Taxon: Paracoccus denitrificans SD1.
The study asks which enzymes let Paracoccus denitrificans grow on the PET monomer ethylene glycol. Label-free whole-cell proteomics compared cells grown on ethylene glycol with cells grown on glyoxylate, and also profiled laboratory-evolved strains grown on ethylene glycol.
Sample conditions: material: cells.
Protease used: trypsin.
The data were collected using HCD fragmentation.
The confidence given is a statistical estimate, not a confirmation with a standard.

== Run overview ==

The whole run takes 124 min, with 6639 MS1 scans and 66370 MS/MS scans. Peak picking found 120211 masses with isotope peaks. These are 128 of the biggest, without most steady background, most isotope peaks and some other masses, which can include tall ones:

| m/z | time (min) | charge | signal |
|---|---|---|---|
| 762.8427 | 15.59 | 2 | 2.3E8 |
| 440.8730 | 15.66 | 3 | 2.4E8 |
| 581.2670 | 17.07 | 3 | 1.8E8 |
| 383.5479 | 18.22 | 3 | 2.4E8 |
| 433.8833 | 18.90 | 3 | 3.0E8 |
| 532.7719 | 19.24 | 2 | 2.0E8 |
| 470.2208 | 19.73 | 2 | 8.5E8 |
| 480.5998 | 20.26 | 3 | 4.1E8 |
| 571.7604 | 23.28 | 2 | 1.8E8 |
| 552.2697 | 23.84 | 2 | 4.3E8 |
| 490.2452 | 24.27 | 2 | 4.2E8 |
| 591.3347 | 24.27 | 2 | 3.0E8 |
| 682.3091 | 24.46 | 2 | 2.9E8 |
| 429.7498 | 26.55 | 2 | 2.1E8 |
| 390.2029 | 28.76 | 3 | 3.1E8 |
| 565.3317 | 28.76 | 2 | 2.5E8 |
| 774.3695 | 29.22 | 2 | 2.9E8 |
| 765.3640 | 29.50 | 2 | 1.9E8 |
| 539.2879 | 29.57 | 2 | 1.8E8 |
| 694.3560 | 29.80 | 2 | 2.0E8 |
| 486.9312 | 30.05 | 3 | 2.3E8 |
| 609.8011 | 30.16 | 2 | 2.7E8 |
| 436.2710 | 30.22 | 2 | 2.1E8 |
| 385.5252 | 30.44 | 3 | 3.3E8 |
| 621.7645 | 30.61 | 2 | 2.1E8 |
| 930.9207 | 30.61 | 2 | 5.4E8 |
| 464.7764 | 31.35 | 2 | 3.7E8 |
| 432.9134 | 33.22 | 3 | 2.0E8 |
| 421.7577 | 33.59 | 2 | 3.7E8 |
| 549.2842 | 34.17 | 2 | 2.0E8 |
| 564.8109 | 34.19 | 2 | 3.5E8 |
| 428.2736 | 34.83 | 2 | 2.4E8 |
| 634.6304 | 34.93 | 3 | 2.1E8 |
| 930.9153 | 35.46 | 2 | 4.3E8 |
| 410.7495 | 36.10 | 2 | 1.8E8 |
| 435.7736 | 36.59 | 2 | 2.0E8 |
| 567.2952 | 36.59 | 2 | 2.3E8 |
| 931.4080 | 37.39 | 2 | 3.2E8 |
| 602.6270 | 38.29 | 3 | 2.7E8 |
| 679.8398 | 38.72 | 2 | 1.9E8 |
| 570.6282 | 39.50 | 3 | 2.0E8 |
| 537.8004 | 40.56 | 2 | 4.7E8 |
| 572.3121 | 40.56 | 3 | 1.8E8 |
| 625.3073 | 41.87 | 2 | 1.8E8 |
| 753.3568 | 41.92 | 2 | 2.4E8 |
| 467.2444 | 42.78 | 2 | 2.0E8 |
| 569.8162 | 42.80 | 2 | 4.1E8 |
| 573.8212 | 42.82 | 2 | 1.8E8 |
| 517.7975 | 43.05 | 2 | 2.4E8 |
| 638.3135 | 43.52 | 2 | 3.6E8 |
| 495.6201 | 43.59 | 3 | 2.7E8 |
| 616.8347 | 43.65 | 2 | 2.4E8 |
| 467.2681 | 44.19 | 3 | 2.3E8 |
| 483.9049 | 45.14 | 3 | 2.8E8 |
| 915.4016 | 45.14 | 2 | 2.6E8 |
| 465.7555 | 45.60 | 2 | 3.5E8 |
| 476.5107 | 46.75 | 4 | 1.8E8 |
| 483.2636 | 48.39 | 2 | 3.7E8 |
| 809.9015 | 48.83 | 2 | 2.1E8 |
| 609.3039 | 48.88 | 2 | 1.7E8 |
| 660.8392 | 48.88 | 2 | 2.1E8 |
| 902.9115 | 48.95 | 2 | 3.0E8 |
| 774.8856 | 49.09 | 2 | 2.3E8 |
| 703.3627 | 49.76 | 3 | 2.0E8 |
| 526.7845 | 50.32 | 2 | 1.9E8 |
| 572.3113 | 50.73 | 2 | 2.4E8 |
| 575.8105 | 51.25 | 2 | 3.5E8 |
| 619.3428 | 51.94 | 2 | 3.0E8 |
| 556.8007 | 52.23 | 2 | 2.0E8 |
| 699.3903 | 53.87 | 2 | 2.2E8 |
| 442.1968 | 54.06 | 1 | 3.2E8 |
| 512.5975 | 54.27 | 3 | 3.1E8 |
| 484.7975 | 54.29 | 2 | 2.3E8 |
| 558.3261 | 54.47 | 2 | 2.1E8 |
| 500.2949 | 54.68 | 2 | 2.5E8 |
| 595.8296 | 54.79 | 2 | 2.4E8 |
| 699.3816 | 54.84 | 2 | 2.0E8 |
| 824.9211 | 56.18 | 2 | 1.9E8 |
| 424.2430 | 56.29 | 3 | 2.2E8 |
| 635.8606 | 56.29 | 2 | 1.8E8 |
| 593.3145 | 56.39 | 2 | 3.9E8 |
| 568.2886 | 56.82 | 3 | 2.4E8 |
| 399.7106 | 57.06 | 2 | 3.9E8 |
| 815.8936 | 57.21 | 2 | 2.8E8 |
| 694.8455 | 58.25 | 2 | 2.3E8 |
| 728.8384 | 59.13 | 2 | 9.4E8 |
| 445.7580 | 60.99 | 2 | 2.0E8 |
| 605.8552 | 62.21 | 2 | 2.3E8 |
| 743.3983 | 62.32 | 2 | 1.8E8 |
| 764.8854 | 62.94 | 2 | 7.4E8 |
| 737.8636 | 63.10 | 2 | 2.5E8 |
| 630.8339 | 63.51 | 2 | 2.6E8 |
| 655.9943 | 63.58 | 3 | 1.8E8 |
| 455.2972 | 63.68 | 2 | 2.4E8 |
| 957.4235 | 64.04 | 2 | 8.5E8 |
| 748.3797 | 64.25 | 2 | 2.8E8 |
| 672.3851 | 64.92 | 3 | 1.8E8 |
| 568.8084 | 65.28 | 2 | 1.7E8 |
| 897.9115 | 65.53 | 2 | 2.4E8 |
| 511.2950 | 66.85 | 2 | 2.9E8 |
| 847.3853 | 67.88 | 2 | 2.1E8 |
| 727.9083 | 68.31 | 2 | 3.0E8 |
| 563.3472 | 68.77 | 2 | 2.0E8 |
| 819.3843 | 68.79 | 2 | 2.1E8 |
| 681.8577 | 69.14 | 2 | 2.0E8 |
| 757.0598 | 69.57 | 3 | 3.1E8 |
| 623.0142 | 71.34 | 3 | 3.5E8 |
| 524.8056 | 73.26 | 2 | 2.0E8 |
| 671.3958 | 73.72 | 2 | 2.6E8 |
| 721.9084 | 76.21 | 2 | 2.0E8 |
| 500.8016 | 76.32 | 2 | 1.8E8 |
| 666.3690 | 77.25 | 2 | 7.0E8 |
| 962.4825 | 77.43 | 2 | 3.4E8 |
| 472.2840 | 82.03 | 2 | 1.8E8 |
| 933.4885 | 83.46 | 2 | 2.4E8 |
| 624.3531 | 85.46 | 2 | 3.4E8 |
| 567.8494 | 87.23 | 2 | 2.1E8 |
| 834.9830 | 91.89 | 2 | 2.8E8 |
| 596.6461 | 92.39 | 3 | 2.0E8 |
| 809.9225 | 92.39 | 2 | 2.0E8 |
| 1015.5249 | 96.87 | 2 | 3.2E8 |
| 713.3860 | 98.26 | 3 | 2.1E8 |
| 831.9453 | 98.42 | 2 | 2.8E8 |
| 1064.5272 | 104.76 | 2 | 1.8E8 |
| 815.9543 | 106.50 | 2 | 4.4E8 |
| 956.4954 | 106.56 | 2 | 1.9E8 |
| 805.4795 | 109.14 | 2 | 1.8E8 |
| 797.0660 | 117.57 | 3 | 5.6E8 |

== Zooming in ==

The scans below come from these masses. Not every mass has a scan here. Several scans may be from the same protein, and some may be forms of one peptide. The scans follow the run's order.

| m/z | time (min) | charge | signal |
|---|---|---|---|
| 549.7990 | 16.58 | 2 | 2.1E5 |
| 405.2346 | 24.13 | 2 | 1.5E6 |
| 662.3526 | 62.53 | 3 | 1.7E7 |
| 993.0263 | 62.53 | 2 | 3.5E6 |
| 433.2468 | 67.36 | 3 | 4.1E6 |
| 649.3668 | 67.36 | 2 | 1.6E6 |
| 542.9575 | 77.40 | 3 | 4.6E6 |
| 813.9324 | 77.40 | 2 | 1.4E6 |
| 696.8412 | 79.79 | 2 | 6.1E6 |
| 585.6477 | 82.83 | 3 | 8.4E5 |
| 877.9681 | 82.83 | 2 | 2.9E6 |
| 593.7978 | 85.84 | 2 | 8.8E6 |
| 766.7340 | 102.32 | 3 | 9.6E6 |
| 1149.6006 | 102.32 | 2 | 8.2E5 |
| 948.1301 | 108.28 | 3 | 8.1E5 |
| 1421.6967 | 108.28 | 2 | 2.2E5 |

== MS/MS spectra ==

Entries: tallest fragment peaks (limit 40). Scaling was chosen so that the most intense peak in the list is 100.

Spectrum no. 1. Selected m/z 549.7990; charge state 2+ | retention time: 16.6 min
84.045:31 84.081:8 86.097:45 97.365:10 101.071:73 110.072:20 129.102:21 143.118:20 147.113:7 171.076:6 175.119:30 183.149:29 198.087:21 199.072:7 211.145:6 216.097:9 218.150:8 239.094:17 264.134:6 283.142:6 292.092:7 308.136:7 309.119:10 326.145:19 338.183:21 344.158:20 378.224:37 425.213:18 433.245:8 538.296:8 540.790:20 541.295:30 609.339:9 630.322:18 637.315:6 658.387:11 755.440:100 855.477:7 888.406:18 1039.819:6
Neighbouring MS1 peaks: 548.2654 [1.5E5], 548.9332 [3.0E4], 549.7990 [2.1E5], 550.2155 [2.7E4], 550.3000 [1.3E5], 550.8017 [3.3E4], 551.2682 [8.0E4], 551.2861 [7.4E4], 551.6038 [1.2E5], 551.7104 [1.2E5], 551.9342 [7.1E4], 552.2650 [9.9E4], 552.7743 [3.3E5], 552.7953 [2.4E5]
Assignment: QSQPGGAAALAK (highly likely)
From: Cold-shock DNA-binding protein family (Pden_0859, A1B0C7)
Peak assignments: y1+ at 147.113, y2+ at 218.150, y8+ at 658.387, y9+ at 755.440, y9++ at 378.224, b2+ at 216.097, b3+ at 344.158, y1-H2O+ at 129.102, b2-H2O+ at 198.087, b2-NH3+ at 199.072, b3-H2O+ at 326.145, a1+ at 101.071, p-H2O++ at 540.790, internal QPG at 283.142, internal PGGAAA at 425.213, Imm-Q-NH3 at 84.045, Imm-K-NH3 at 84.081, Imm-L/I at 86.097

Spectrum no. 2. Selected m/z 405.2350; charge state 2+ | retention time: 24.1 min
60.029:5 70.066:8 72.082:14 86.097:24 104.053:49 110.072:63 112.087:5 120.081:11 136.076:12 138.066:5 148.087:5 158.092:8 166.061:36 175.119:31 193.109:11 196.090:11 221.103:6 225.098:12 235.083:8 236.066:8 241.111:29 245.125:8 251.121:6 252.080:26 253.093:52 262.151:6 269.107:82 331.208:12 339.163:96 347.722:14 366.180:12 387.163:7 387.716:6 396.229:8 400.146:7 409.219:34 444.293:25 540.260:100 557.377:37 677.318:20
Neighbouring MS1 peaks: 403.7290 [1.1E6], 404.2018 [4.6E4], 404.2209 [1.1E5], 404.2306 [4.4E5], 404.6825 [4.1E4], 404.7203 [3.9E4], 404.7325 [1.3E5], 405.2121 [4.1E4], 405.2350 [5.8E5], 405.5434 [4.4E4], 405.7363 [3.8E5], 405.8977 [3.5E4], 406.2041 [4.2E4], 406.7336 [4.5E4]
Assignment: DHLLGVR (almost certain)
From: FAD linked oxidase domain protein (Pden_4398, A1BAB8)
Peak assignments: y1+ at 175.119, y3+ at 331.208, y4+ at 444.293, y5+ at 557.377, y6++ at 347.722, b2+ at 253.093, b3+ at 366.180, y1-NH3+ at 158.092, b2-H2O+ at 235.083, a2+ at 225.098, p-H2O++ at 396.229, Imm-V at 72.082, Imm-L/I at 86.097, Imm-H at 110.072, Imm-R-NH3 at 112.087

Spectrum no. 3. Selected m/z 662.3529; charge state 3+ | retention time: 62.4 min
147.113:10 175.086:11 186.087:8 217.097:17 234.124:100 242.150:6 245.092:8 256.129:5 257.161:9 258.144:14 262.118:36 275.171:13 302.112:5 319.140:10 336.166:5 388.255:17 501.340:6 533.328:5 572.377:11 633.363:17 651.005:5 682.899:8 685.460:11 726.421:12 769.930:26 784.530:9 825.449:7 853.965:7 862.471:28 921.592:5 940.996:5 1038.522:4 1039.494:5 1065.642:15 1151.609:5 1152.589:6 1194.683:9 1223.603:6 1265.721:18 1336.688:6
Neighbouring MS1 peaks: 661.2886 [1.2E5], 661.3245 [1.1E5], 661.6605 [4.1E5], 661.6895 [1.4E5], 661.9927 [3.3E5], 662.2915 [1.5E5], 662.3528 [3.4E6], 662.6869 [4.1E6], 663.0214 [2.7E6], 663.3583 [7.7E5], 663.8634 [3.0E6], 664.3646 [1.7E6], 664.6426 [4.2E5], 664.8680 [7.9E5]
Assignment: NFGQSSVAEGSHVIAIIQK (almost certain)
From: Cold-shock DNA-binding protein family (Pden_0859, A1B0C7)
Peak assignments: y1+ at 147.113, y2+ at 275.171, y3+ at 388.255, y4+ at 501.340, y5+ at 572.377, y6+ at 685.460, y7+ at 784.530, y8+ at 921.592, y10+ at 1065.642, y10++ at 533.328, y11+ at 1194.683, y12+ at 1265.721, y12++ at 633.363, y13++ at 682.899, y14++ at 726.421, y15++ at 769.930, y17++ at 862.471, b2+ at 262.118, b3+ at 319.140, y2-H2O+ at 257.161, y2-NH3+ at 258.144, y16-NH3++ at 825.449, y17-NH3++ at 853.965, b2-NH3+ at 245.092, b3-NH3+ at 302.112, a2+ at 234.124, internal GQ at 186.087, internal IQ at 242.150

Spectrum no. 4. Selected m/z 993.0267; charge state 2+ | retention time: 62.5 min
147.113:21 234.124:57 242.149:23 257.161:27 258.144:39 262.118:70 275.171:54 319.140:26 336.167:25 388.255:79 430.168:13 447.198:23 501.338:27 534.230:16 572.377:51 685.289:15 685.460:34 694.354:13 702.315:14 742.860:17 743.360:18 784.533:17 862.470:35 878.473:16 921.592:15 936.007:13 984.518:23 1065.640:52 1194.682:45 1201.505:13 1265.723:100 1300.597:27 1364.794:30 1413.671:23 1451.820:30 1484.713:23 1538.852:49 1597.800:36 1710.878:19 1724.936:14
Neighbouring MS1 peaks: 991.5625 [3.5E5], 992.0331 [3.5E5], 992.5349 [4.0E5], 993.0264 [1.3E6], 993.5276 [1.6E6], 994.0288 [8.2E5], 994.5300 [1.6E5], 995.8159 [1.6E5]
Same neutral mass as scan 3, at another charge and at about the same time. Recurring here: that scan's y5+, y6+, y7+, y8+, y10+, y11+, y12+ and y17++.
Assignment: NFGQSSVAEGSHVIAIIQK (almost certain)
From: Cold-shock DNA-binding protein family (Pden_0859, A1B0C7)
Peak assignments: y1+ at 147.113, y2+ at 275.171, y3+ at 388.255, y4+ at 501.338, y5+ at 572.377, y6+ at 685.460, y7+ at 784.533, y8+ at 921.592, y10+ at 1065.640, y11+ at 1194.682, y12+ at 1265.723, y13+ at 1364.794, y14+ at 1451.820, y15+ at 1538.852, y17++ at 862.470, y18++ at 936.007, b2+ at 262.118, b3+ at 319.140, b4+ at 447.198, b5+ at 534.230, b13+ at 1300.597, b14+ at 1413.671, b15+ at 1484.713, b15++ at 742.860, b16+ at 1597.800, b17+ at 1710.878, y2-H2O+ at 257.161, y2-NH3+ at 258.144, b4-NH3+ at 430.168, b7-H2O+ at 702.315, a2+ at 234.124, p-NH3++ at 984.518, internal IQ at 242.149, b15++ 13C at 743.360

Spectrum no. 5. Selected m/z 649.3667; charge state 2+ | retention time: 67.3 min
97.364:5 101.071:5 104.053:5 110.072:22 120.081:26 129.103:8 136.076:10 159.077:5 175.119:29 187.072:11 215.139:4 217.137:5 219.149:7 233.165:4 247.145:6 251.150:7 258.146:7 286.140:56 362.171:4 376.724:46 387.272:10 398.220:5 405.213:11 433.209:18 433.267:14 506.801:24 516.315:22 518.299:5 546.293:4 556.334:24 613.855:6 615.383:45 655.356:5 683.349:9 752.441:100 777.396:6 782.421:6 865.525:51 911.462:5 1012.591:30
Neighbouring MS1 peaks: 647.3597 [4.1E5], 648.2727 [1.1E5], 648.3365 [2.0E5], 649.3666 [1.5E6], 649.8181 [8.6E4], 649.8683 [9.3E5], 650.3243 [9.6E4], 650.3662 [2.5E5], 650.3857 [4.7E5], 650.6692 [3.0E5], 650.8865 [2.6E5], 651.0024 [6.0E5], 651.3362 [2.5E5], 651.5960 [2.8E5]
Assignment: ADVFLHVEVLR (almost certain)
From: Cold-shock DNA-binding protein family (Pden_0859, A1B0C7)
Peak assignments: y1+ at 175.119, y3+ at 387.272, y4+ at 516.315, y5+ at 615.383, y6+ at 752.441, y6++ at 376.724, y7+ at 865.525, y7++ at 433.267, y8+ at 1012.591, y8++ at 506.801, y9++ at 556.334, b2+ at 187.072, b3+ at 286.140, b4+ at 433.209, b5+ at 546.293, b6+ at 683.349, b7+ at 782.421, b8+ at 911.462, a2+ at 159.077, a3+ at 258.146, a4+ at 405.213, a5+ at 518.299, a6+ at 655.356, internal VF-CO at 219.149, internal VF at 247.145, internal LH at 251.150, internal DVF at 362.171, internal FLH at 398.220, Imm-H at 110.072, Imm-F at 120.081

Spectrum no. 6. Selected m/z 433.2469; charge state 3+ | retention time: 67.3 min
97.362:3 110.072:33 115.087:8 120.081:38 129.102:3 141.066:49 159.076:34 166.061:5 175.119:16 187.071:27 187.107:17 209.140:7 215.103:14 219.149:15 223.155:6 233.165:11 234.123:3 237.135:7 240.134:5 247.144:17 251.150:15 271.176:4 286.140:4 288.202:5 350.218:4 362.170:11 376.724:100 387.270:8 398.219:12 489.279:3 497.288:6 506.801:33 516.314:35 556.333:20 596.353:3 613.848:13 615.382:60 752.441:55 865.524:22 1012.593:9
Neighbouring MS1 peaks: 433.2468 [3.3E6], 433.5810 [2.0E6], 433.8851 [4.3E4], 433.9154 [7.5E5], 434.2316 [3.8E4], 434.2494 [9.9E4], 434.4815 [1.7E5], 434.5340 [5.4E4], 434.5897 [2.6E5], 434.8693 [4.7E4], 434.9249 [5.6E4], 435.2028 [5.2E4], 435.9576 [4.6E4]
Same neutral mass as scan 5, at another charge and at about the same time. Recurring here: scan 5's y4+, y5+, y6+, y6++, y7+, y8+, y8++ and y9++.
Assignment: ADVFLHVEVLR (almost certain)
From: Cold-shock DNA-binding protein family (Pden_0859, A1B0C7)
Peak assignments: y1+ at 175.119, y2+ at 288.202, y3+ at 387.270, y4+ at 516.314, y5+ at 615.382, y6+ at 752.441, y6++ at 376.724, y7+ at 865.524, y8+ at 1012.593, y8++ at 506.801, y9++ at 556.333, y10++ at 613.848, b2+ at 187.071, b3+ at 286.140, y2-NH3+ at 271.176, a2+ at 159.076, internal DV-CO at 187.107, internal HV-CO at 209.140, internal DV at 215.103, internal VF-CO at 219.149, internal LH-CO at 223.155, internal HV at 237.135, internal VF at 247.144, internal LH at 251.150, internal LHV at 350.218, internal DVF at 362.170, internal FLH at 398.219, internal VFLH at 497.288, Imm-H at 110.072, Imm-F at 120.081

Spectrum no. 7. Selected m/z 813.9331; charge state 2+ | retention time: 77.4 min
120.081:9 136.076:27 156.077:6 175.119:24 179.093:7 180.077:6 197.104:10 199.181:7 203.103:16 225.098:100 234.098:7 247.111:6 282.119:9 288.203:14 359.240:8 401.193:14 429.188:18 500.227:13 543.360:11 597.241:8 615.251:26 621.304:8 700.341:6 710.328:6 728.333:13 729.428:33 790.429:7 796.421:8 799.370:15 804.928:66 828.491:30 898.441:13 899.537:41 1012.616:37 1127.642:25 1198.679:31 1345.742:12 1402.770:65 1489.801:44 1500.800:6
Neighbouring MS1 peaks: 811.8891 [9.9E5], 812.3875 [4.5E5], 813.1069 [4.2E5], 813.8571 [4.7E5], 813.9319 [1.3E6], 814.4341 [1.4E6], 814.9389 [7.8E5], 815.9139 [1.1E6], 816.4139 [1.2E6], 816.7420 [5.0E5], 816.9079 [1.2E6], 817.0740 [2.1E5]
Assignment: HSGFADLAVGEAIALR (almost certain)
From: Cold-shock DNA-binding protein family (Pden_0859, A1B0C7)
Peak assignments: y1+ at 175.119, y2+ at 288.203, y3+ at 359.240, y5+ at 543.360, y7+ at 729.428, y8+ at 828.491, y9+ at 899.537, y10+ at 1012.616, y11+ at 1127.642, y12+ at 1198.679, y13+ at 1345.742, y14+ at 1402.770, y15+ at 1489.801, b2+ at 225.098, b3+ at 282.119, b4+ at 429.188, b5+ at 500.227, b6+ at 615.251, b7+ at 728.333, b8+ at 799.370, b9+ at 898.441, b6-H2O+ at 597.241, b7-H2O+ at 710.328, a2+ at 197.104, a4+ at 401.193, a7+ at 700.341, p-H2O++ at 804.928, Imm-F at 120.081

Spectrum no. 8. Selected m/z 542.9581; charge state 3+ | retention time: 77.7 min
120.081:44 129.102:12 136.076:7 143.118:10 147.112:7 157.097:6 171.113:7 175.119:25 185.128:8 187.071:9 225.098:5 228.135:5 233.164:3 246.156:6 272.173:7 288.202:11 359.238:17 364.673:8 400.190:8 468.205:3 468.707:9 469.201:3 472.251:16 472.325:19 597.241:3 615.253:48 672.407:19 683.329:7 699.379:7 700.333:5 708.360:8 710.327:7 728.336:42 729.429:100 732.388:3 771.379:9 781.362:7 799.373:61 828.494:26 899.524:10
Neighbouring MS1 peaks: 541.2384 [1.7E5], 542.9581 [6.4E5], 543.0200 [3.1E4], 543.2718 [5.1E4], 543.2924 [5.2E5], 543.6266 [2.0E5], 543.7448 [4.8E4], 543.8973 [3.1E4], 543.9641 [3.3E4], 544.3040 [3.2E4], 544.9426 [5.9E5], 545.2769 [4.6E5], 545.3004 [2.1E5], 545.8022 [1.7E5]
Same neutral mass as scan 7, at another charge and at about the same time. Shared peaks include scan 7's b7+, b8+, y1+, y2+, y3+, y7+, y8+ and y9+.
Assignment: HSGFADLAVGEAIALR (almost certain)
From: Cold-shock DNA-binding protein family (Pden_0859, A1B0C7)
Peak assignments: y1+ at 175.119, y2+ at 288.202, y3+ at 359.238, y4+ at 472.325, y6+ at 672.407, y7+ at 729.429, y8+ at 828.494, y9+ at 899.524, b2+ at 225.098, b6+ at 615.253, b7+ at 728.336, b7++ at 364.673, b8+ at 799.373, b8++ at 400.190, b6-H2O+ at 597.241, b7-H2O+ at 710.327, b8-H2O+ at 781.362, a8+ at 771.379, internal VG-CO at 129.102, internal AV-CO at 143.118, internal VG at 157.097, internal AV at 171.113, internal LA at 185.128, internal AD at 187.071, internal AVG at 228.135, Imm-F at 120.081

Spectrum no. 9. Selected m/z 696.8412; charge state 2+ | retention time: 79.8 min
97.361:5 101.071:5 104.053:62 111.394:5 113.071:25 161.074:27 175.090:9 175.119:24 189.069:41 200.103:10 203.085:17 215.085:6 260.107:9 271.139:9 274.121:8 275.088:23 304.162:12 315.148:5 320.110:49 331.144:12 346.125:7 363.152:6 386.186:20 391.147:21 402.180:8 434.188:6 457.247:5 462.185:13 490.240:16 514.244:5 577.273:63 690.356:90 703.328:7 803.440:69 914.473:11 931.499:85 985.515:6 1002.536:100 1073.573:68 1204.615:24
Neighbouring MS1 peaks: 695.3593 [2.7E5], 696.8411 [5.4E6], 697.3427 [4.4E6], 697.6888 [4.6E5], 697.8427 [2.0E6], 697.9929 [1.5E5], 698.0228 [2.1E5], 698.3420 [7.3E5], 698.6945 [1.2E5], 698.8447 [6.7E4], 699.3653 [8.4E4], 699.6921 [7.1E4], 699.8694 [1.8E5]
Assignment: GMMAAQILSWER (almost certain)
From: Cold-shock DNA-binding protein family (Pden_0859, A1B0C7)
Peak assignments: y1+ at 175.119, y2+ at 304.162, y3+ at 490.240, y4+ at 577.273, y5+ at 690.356, y6+ at 803.440, y7+ at 931.499, y8+ at 1002.536, y9+ at 1073.573, y10+ at 1204.615, b2+ at 189.069, b3+ at 320.110, b4+ at 391.147, b5+ at 462.185, b7+ at 703.328, y7-NH3+ at 914.473, y7-H2O++ at 457.247, y8-NH3+ at 985.515, a2+ at 161.074, a4+ at 363.152, a5+ at 434.188, internal MA-CO at 175.090, internal AQ at 200.103, internal MA at 203.085, internal AAQ at 271.139, internal MAA at 274.121, internal MAAQ at 402.180, Imm-Q at 101.071, Imm-M at 104.053

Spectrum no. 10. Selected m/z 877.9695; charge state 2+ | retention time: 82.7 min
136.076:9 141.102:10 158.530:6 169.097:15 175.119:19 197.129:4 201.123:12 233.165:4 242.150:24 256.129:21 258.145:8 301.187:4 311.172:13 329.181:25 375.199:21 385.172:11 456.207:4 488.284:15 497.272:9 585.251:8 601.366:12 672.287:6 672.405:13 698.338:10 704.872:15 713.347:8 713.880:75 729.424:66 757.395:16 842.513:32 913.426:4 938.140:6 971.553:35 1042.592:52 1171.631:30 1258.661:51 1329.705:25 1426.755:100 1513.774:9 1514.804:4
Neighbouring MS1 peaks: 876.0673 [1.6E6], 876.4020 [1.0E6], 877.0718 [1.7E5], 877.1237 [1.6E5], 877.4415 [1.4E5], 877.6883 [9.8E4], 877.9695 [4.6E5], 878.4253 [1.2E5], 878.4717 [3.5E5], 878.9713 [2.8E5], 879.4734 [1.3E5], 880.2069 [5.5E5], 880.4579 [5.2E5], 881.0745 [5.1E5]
Assignment: AGLSPASEAELGALIAER (almost certain)
From: FAD linked oxidase domain protein (Pden_4398, A1BAB8)
Peak assignments: y1+ at 175.119, y3+ at 375.199, y4+ at 488.284, y5+ at 601.366, y6+ at 672.405, y7+ at 729.424, y8+ at 842.513, y9+ at 971.553, y10+ at 1042.592, y11+ at 1171.631, y12+ at 1258.661, y13+ at 1329.705, y14+ at 1426.755, y14++ at 713.880, y15+ at 1513.774, y15++ at 757.395, b3+ at 242.150, b4+ at 329.181, b6+ at 497.272, b8+ at 713.347, b10+ at 913.426, y14-H2O++ at 704.872, b4-H2O+ at 311.172, a4+ at 301.187, internal PA-CO at 141.102, internal PA at 169.097, internal LS at 201.123, internal SPA at 256.129, internal GLS at 258.145, internal PASE at 385.172, internal PASEA at 456.207, internal PASEAE at 585.251

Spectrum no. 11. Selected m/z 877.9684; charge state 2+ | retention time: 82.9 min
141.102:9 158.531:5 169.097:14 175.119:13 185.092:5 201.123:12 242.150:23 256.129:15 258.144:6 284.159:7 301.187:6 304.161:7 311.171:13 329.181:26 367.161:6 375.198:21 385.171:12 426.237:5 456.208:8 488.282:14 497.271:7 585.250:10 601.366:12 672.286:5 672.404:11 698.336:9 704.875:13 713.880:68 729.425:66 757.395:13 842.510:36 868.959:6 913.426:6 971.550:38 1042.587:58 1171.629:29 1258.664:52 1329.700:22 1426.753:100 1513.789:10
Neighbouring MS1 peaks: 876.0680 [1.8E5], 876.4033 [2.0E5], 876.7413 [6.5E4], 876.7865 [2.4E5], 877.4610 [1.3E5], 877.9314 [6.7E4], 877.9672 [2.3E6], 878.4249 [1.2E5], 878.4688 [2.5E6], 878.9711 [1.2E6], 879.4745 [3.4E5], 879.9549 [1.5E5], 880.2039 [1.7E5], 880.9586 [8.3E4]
Same precursor as scan 10 and at about the same time. The peaks in common include scan 10's y10+, y11+, y12+, y13+, y14+, y14++, y15+ and y15++.
Assignment: AGLSPASEAELGALIAER (almost certain)
From: FAD linked oxidase domain protein (Pden_4398, A1BAB8)
Peak assignments: y1+ at 175.119, y2+ at 304.161, y3+ at 375.198, y4+ at 488.282, y5+ at 601.366, y6+ at 672.404, y7+ at 729.425, y8+ at 842.510, y9+ at 971.550, y10+ at 1042.587, y11+ at 1171.629, y12+ at 1258.664, y13+ at 1329.700, y14+ at 1426.753, y14++ at 713.880, y15+ at 1513.789, y15++ at 757.395, b3+ at 242.150, b4+ at 329.181, b5+ at 426.237, b6+ at 497.271, b10+ at 913.426, y14-H2O++ at 704.875, b4-H2O+ at 311.171, a4+ at 301.187, p-H2O++ at 868.959, internal PA-CO at 141.102, internal PA at 169.097, internal SP at 185.092, internal LS at 201.123, internal SPA at 256.129, internal GLS at 258.144, internal PASE at 385.171, internal PASEA at 456.208, internal PASEAE at 585.250

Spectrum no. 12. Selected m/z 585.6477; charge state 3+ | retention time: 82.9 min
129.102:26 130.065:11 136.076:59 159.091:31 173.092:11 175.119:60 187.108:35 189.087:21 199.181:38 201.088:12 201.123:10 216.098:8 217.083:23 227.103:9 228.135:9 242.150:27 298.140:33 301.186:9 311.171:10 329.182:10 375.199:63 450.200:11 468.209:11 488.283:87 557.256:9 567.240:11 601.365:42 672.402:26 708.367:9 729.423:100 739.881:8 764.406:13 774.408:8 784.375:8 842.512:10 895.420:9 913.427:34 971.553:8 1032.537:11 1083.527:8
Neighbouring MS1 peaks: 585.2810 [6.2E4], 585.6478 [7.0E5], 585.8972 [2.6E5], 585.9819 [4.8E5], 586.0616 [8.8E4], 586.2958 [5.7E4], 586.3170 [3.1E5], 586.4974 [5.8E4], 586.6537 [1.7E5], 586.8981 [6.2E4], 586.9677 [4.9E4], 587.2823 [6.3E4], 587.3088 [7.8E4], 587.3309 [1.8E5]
Same neutral mass as scan 11, in a different charge state and at about the same time. The peaks in common include that scan's y1+, y3+, y4+, y5+, y6+, y7+, y8+ and y9+.
Assignment: AGLSPASEAELGALIAER (almost certain)
From: FAD linked oxidase domain protein (Pden_4398, A1BAB8)
Peak assignments: y1+ at 175.119, y3+ at 375.199, y4+ at 488.283, y5+ at 601.365, y5++ at 301.186, y6+ at 672.402, y7+ at 729.423, y8+ at 842.512, y9+ at 971.553, b3+ at 242.150, b4+ at 329.182, b9+ at 784.375, b10+ at 913.427, b12+ at 1083.527, b4-H2O+ at 311.171, b10-H2O+ at 895.420, internal EA-CO at 173.092, internal SE-CO at 189.087, internal EA at 201.088, internal LS at 201.123, internal SE at 217.083

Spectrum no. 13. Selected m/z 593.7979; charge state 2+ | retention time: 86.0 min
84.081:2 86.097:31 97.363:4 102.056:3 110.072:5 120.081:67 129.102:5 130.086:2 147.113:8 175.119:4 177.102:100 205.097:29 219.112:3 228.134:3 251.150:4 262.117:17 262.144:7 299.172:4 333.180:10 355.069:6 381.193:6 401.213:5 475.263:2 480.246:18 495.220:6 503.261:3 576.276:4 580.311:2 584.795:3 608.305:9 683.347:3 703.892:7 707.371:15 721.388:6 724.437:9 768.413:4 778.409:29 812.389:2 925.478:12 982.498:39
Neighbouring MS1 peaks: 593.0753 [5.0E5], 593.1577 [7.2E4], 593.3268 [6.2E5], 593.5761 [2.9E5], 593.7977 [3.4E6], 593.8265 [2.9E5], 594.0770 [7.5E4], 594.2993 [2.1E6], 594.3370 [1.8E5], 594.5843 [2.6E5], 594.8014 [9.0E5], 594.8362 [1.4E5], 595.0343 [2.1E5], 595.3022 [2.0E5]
Assignment: GFGFANIFADK (almost certain)
From: Cold-shock DNA-binding protein family (Pden_0859, A1B0C7)
Peak assignments: y1+ at 147.113, y3+ at 333.180, y4+ at 480.246, y6+ at 707.371, y7+ at 778.409, y8+ at 925.478, y9+ at 982.498, b2+ at 205.097, b3+ at 262.117, y1-H2O+ at 129.102, y1-NH3+ at 130.086, y7-NH3++ at 381.193, a2+ at 177.102, p-H2O++ at 584.795, internal FA at 219.112, internal NI at 228.134, internal ANI at 299.172, Imm-K-NH3 at 84.081, Imm-L/I at 86.097, Imm-F at 120.081

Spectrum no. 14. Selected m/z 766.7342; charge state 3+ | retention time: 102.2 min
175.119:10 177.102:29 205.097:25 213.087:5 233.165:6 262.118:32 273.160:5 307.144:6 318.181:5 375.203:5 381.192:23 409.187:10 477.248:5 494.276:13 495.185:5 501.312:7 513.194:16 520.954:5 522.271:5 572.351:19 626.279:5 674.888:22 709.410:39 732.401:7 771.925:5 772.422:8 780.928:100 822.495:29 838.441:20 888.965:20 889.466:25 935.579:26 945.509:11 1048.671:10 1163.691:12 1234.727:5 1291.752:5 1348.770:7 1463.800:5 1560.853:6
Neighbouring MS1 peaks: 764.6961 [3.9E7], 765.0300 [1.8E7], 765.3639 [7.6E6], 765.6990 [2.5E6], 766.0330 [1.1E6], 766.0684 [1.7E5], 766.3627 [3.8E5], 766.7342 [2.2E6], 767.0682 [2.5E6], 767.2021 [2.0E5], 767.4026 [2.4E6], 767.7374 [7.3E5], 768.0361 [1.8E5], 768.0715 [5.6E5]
Assignment: GFGFLTDPDGGADILLHANVLR (almost certain)
From: Cold-shock DNA-binding protein family (Pden_0859, A1B0C7)
Peak assignments: y1+ at 175.119, y4+ at 501.312, y5+ at 572.351, y6+ at 709.410, y7+ at 822.495, y8+ at 935.579, y9+ at 1048.671, y10+ at 1163.691, y11+ at 1234.727, y12+ at 1291.752, y13+ at 1348.770, y13++ at 674.888, y14+ at 1463.800, y14++ at 732.401, y15+ at 1560.853, y15++ at 780.928, y16++ at 838.441, y17++ at 888.965, y18++ at 945.509, b2+ at 205.097, b3+ at 262.118, b4+ at 409.187, b5+ at 522.271, y15-H2O++ at 771.925, y15-NH3++ at 772.422, a2+ at 177.102, a4+ at 381.192, a5+ at 494.276, internal DP at 213.087, internal GFL at 318.181, internal PDGGAD at 513.194, y17++ 13C at 889.466

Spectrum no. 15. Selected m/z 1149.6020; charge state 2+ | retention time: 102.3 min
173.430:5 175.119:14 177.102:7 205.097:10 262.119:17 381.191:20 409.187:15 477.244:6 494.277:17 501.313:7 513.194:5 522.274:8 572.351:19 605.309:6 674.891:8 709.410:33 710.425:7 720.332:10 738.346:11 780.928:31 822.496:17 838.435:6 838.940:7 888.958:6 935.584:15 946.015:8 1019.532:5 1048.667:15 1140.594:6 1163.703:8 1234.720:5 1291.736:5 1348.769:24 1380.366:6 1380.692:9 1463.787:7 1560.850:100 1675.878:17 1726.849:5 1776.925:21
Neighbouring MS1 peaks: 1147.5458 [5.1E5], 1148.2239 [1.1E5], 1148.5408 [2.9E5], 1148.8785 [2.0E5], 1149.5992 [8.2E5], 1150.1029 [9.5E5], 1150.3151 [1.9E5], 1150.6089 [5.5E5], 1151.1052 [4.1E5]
The same neutral mass as scan 14, at another charge and at about the same time. The peaks in common include scan 14's y12+, y13+, y13++, y14+, y15+, y15++, y16++ and y17++.
Assignment: GFGFLTDPDGGADILLHANVLR (almost certain)
From: Cold-shock DNA-binding protein family (Pden_0859, A1B0C7)
Peak assignments: y1+ at 175.119, y4+ at 501.313, y5+ at 572.351, y6+ at 709.410, y7+ at 822.496, y8+ at 935.584, y9+ at 1048.667, y10+ at 1163.703, y11+ at 1234.720, y12+ at 1291.736, y13+ at 1348.769, y13++ at 674.891, y14+ at 1463.787, y15+ at 1560.850, y15++ at 780.928, y16+ at 1675.878, y16++ at 838.435, y17+ at 1776.925, y17++ at 888.958, b2+ at 205.097, b3+ at 262.119, b4+ at 409.187, b5+ at 522.274, b7+ at 738.346, b17+ at 1726.849, b6-H2O+ at 605.309, b7-H2O+ at 720.332, a2+ at 177.102, a4+ at 381.191, a5+ at 494.277, p-H2O++ at 1140.594, internal PDGGAD at 513.194, y16++ 13C at 838.940

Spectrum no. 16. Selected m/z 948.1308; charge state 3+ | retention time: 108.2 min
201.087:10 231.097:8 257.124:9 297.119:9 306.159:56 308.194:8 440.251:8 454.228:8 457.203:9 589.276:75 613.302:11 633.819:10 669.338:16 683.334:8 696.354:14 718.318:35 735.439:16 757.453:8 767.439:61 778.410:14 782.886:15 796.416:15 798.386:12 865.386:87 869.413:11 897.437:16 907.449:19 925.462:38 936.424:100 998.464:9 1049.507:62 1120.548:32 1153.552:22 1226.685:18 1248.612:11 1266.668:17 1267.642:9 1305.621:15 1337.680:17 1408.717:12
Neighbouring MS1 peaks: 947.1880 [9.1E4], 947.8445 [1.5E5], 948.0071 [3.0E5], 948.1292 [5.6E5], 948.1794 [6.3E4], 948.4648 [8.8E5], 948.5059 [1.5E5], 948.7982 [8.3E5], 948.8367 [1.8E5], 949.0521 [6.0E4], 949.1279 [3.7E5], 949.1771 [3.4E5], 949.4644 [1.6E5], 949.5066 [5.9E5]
Assignment: AGTPLDQIEPMLAAEGQALAFEPADMR (almost certain)
From: FAD linked oxidase domain protein (Pden_4398, A1BAB8)
Peak assignments: y2+ at 306.159, y5+ at 589.276, y6+ at 718.318, y7+ at 865.386, y8+ at 936.424, y9+ at 1049.507, y10+ at 1120.548, y11+ at 1248.612, y12+ at 1305.621, b5+ at 440.251, b7+ at 683.334, b8+ at 796.416, b9+ at 925.462, b11+ at 1153.552, b13+ at 1337.680, b14+ at 1408.717, b8-H2O+ at 778.410, b9-H2O+ at 907.449, internal AE at 201.087, internal GQA at 257.124, internal PLDQ at 454.228, internal PMLAAE at 613.302, internal PLDQIE at 696.354

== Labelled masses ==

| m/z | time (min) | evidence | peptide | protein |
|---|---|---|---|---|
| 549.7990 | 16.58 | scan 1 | QSQPGGAAALAK | Cold-shock DNA-binding protein family (A1B0C7) |
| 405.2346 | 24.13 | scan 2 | DHLLGVR | FAD linked oxidase domain protein (A1BAB8) |
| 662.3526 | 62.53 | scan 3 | NFGQSSVAEGSHVIAIIQK | Cold-shock DNA-binding protein family (A1B0C7) |
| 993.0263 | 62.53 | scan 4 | NFGQSSVAEGSHVIAIIQK | Cold-shock DNA-binding protein family (A1B0C7) |
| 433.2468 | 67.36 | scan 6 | ADVFLHVEVLR | Cold-shock DNA-binding protein family (A1B0C7) |
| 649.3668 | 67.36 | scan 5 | ADVFLHVEVLR | Cold-shock DNA-binding protein family (A1B0C7) |
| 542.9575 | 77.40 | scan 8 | HSGFADLAVGEAIALR | Cold-shock DNA-binding protein family (A1B0C7) |
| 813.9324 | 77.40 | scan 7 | HSGFADLAVGEAIALR | Cold-shock DNA-binding protein family (A1B0C7) |
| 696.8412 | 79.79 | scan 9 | GMMAAQILSWER | Cold-shock DNA-binding protein family (A1B0C7) |
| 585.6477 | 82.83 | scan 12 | AGLSPASEAELGALIAER | FAD linked oxidase domain protein (A1BAB8) |
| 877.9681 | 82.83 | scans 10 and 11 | AGLSPASEAELGALIAER | FAD linked oxidase domain protein (A1BAB8) |
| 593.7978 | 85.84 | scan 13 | GFGFANIFADK | Cold-shock DNA-binding protein family (A1B0C7) |
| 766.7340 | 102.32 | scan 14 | GFGFLTDPDGGADILLHANVLR | Cold-shock DNA-binding protein family (A1B0C7) |
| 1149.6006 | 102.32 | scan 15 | GFGFLTDPDGGADILLHANVLR | Cold-shock DNA-binding protein family (A1B0C7) |
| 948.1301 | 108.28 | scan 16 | AGTPLDQIEPMLAAEGQALAFEPADMR | FAD linked oxidase domain protein (A1BAB8) |
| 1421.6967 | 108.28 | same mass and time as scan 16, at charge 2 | AGTPLDQIEPMLAAEGQALAFEPADMR | FAD linked oxidase domain protein (A1BAB8) |

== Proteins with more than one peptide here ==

- Scans 1, 3, 4, 5, 6, 7, 8, 9, 13, 14 and 15: 7 peptides of Cold-shock DNA-binding protein family (Pden_0859, A1B0C7). These scans cover residues 23-63, 116-153, 160-171 and 178-189 of its 197 residues.
- Scans 2, 10, 11, 12 and 16: 3 peptides of FAD linked oxidase domain protein (Pden_4398, A1BAB8). These scans cover residues 9-26, 74-100 and 132-138 of its 377 residues.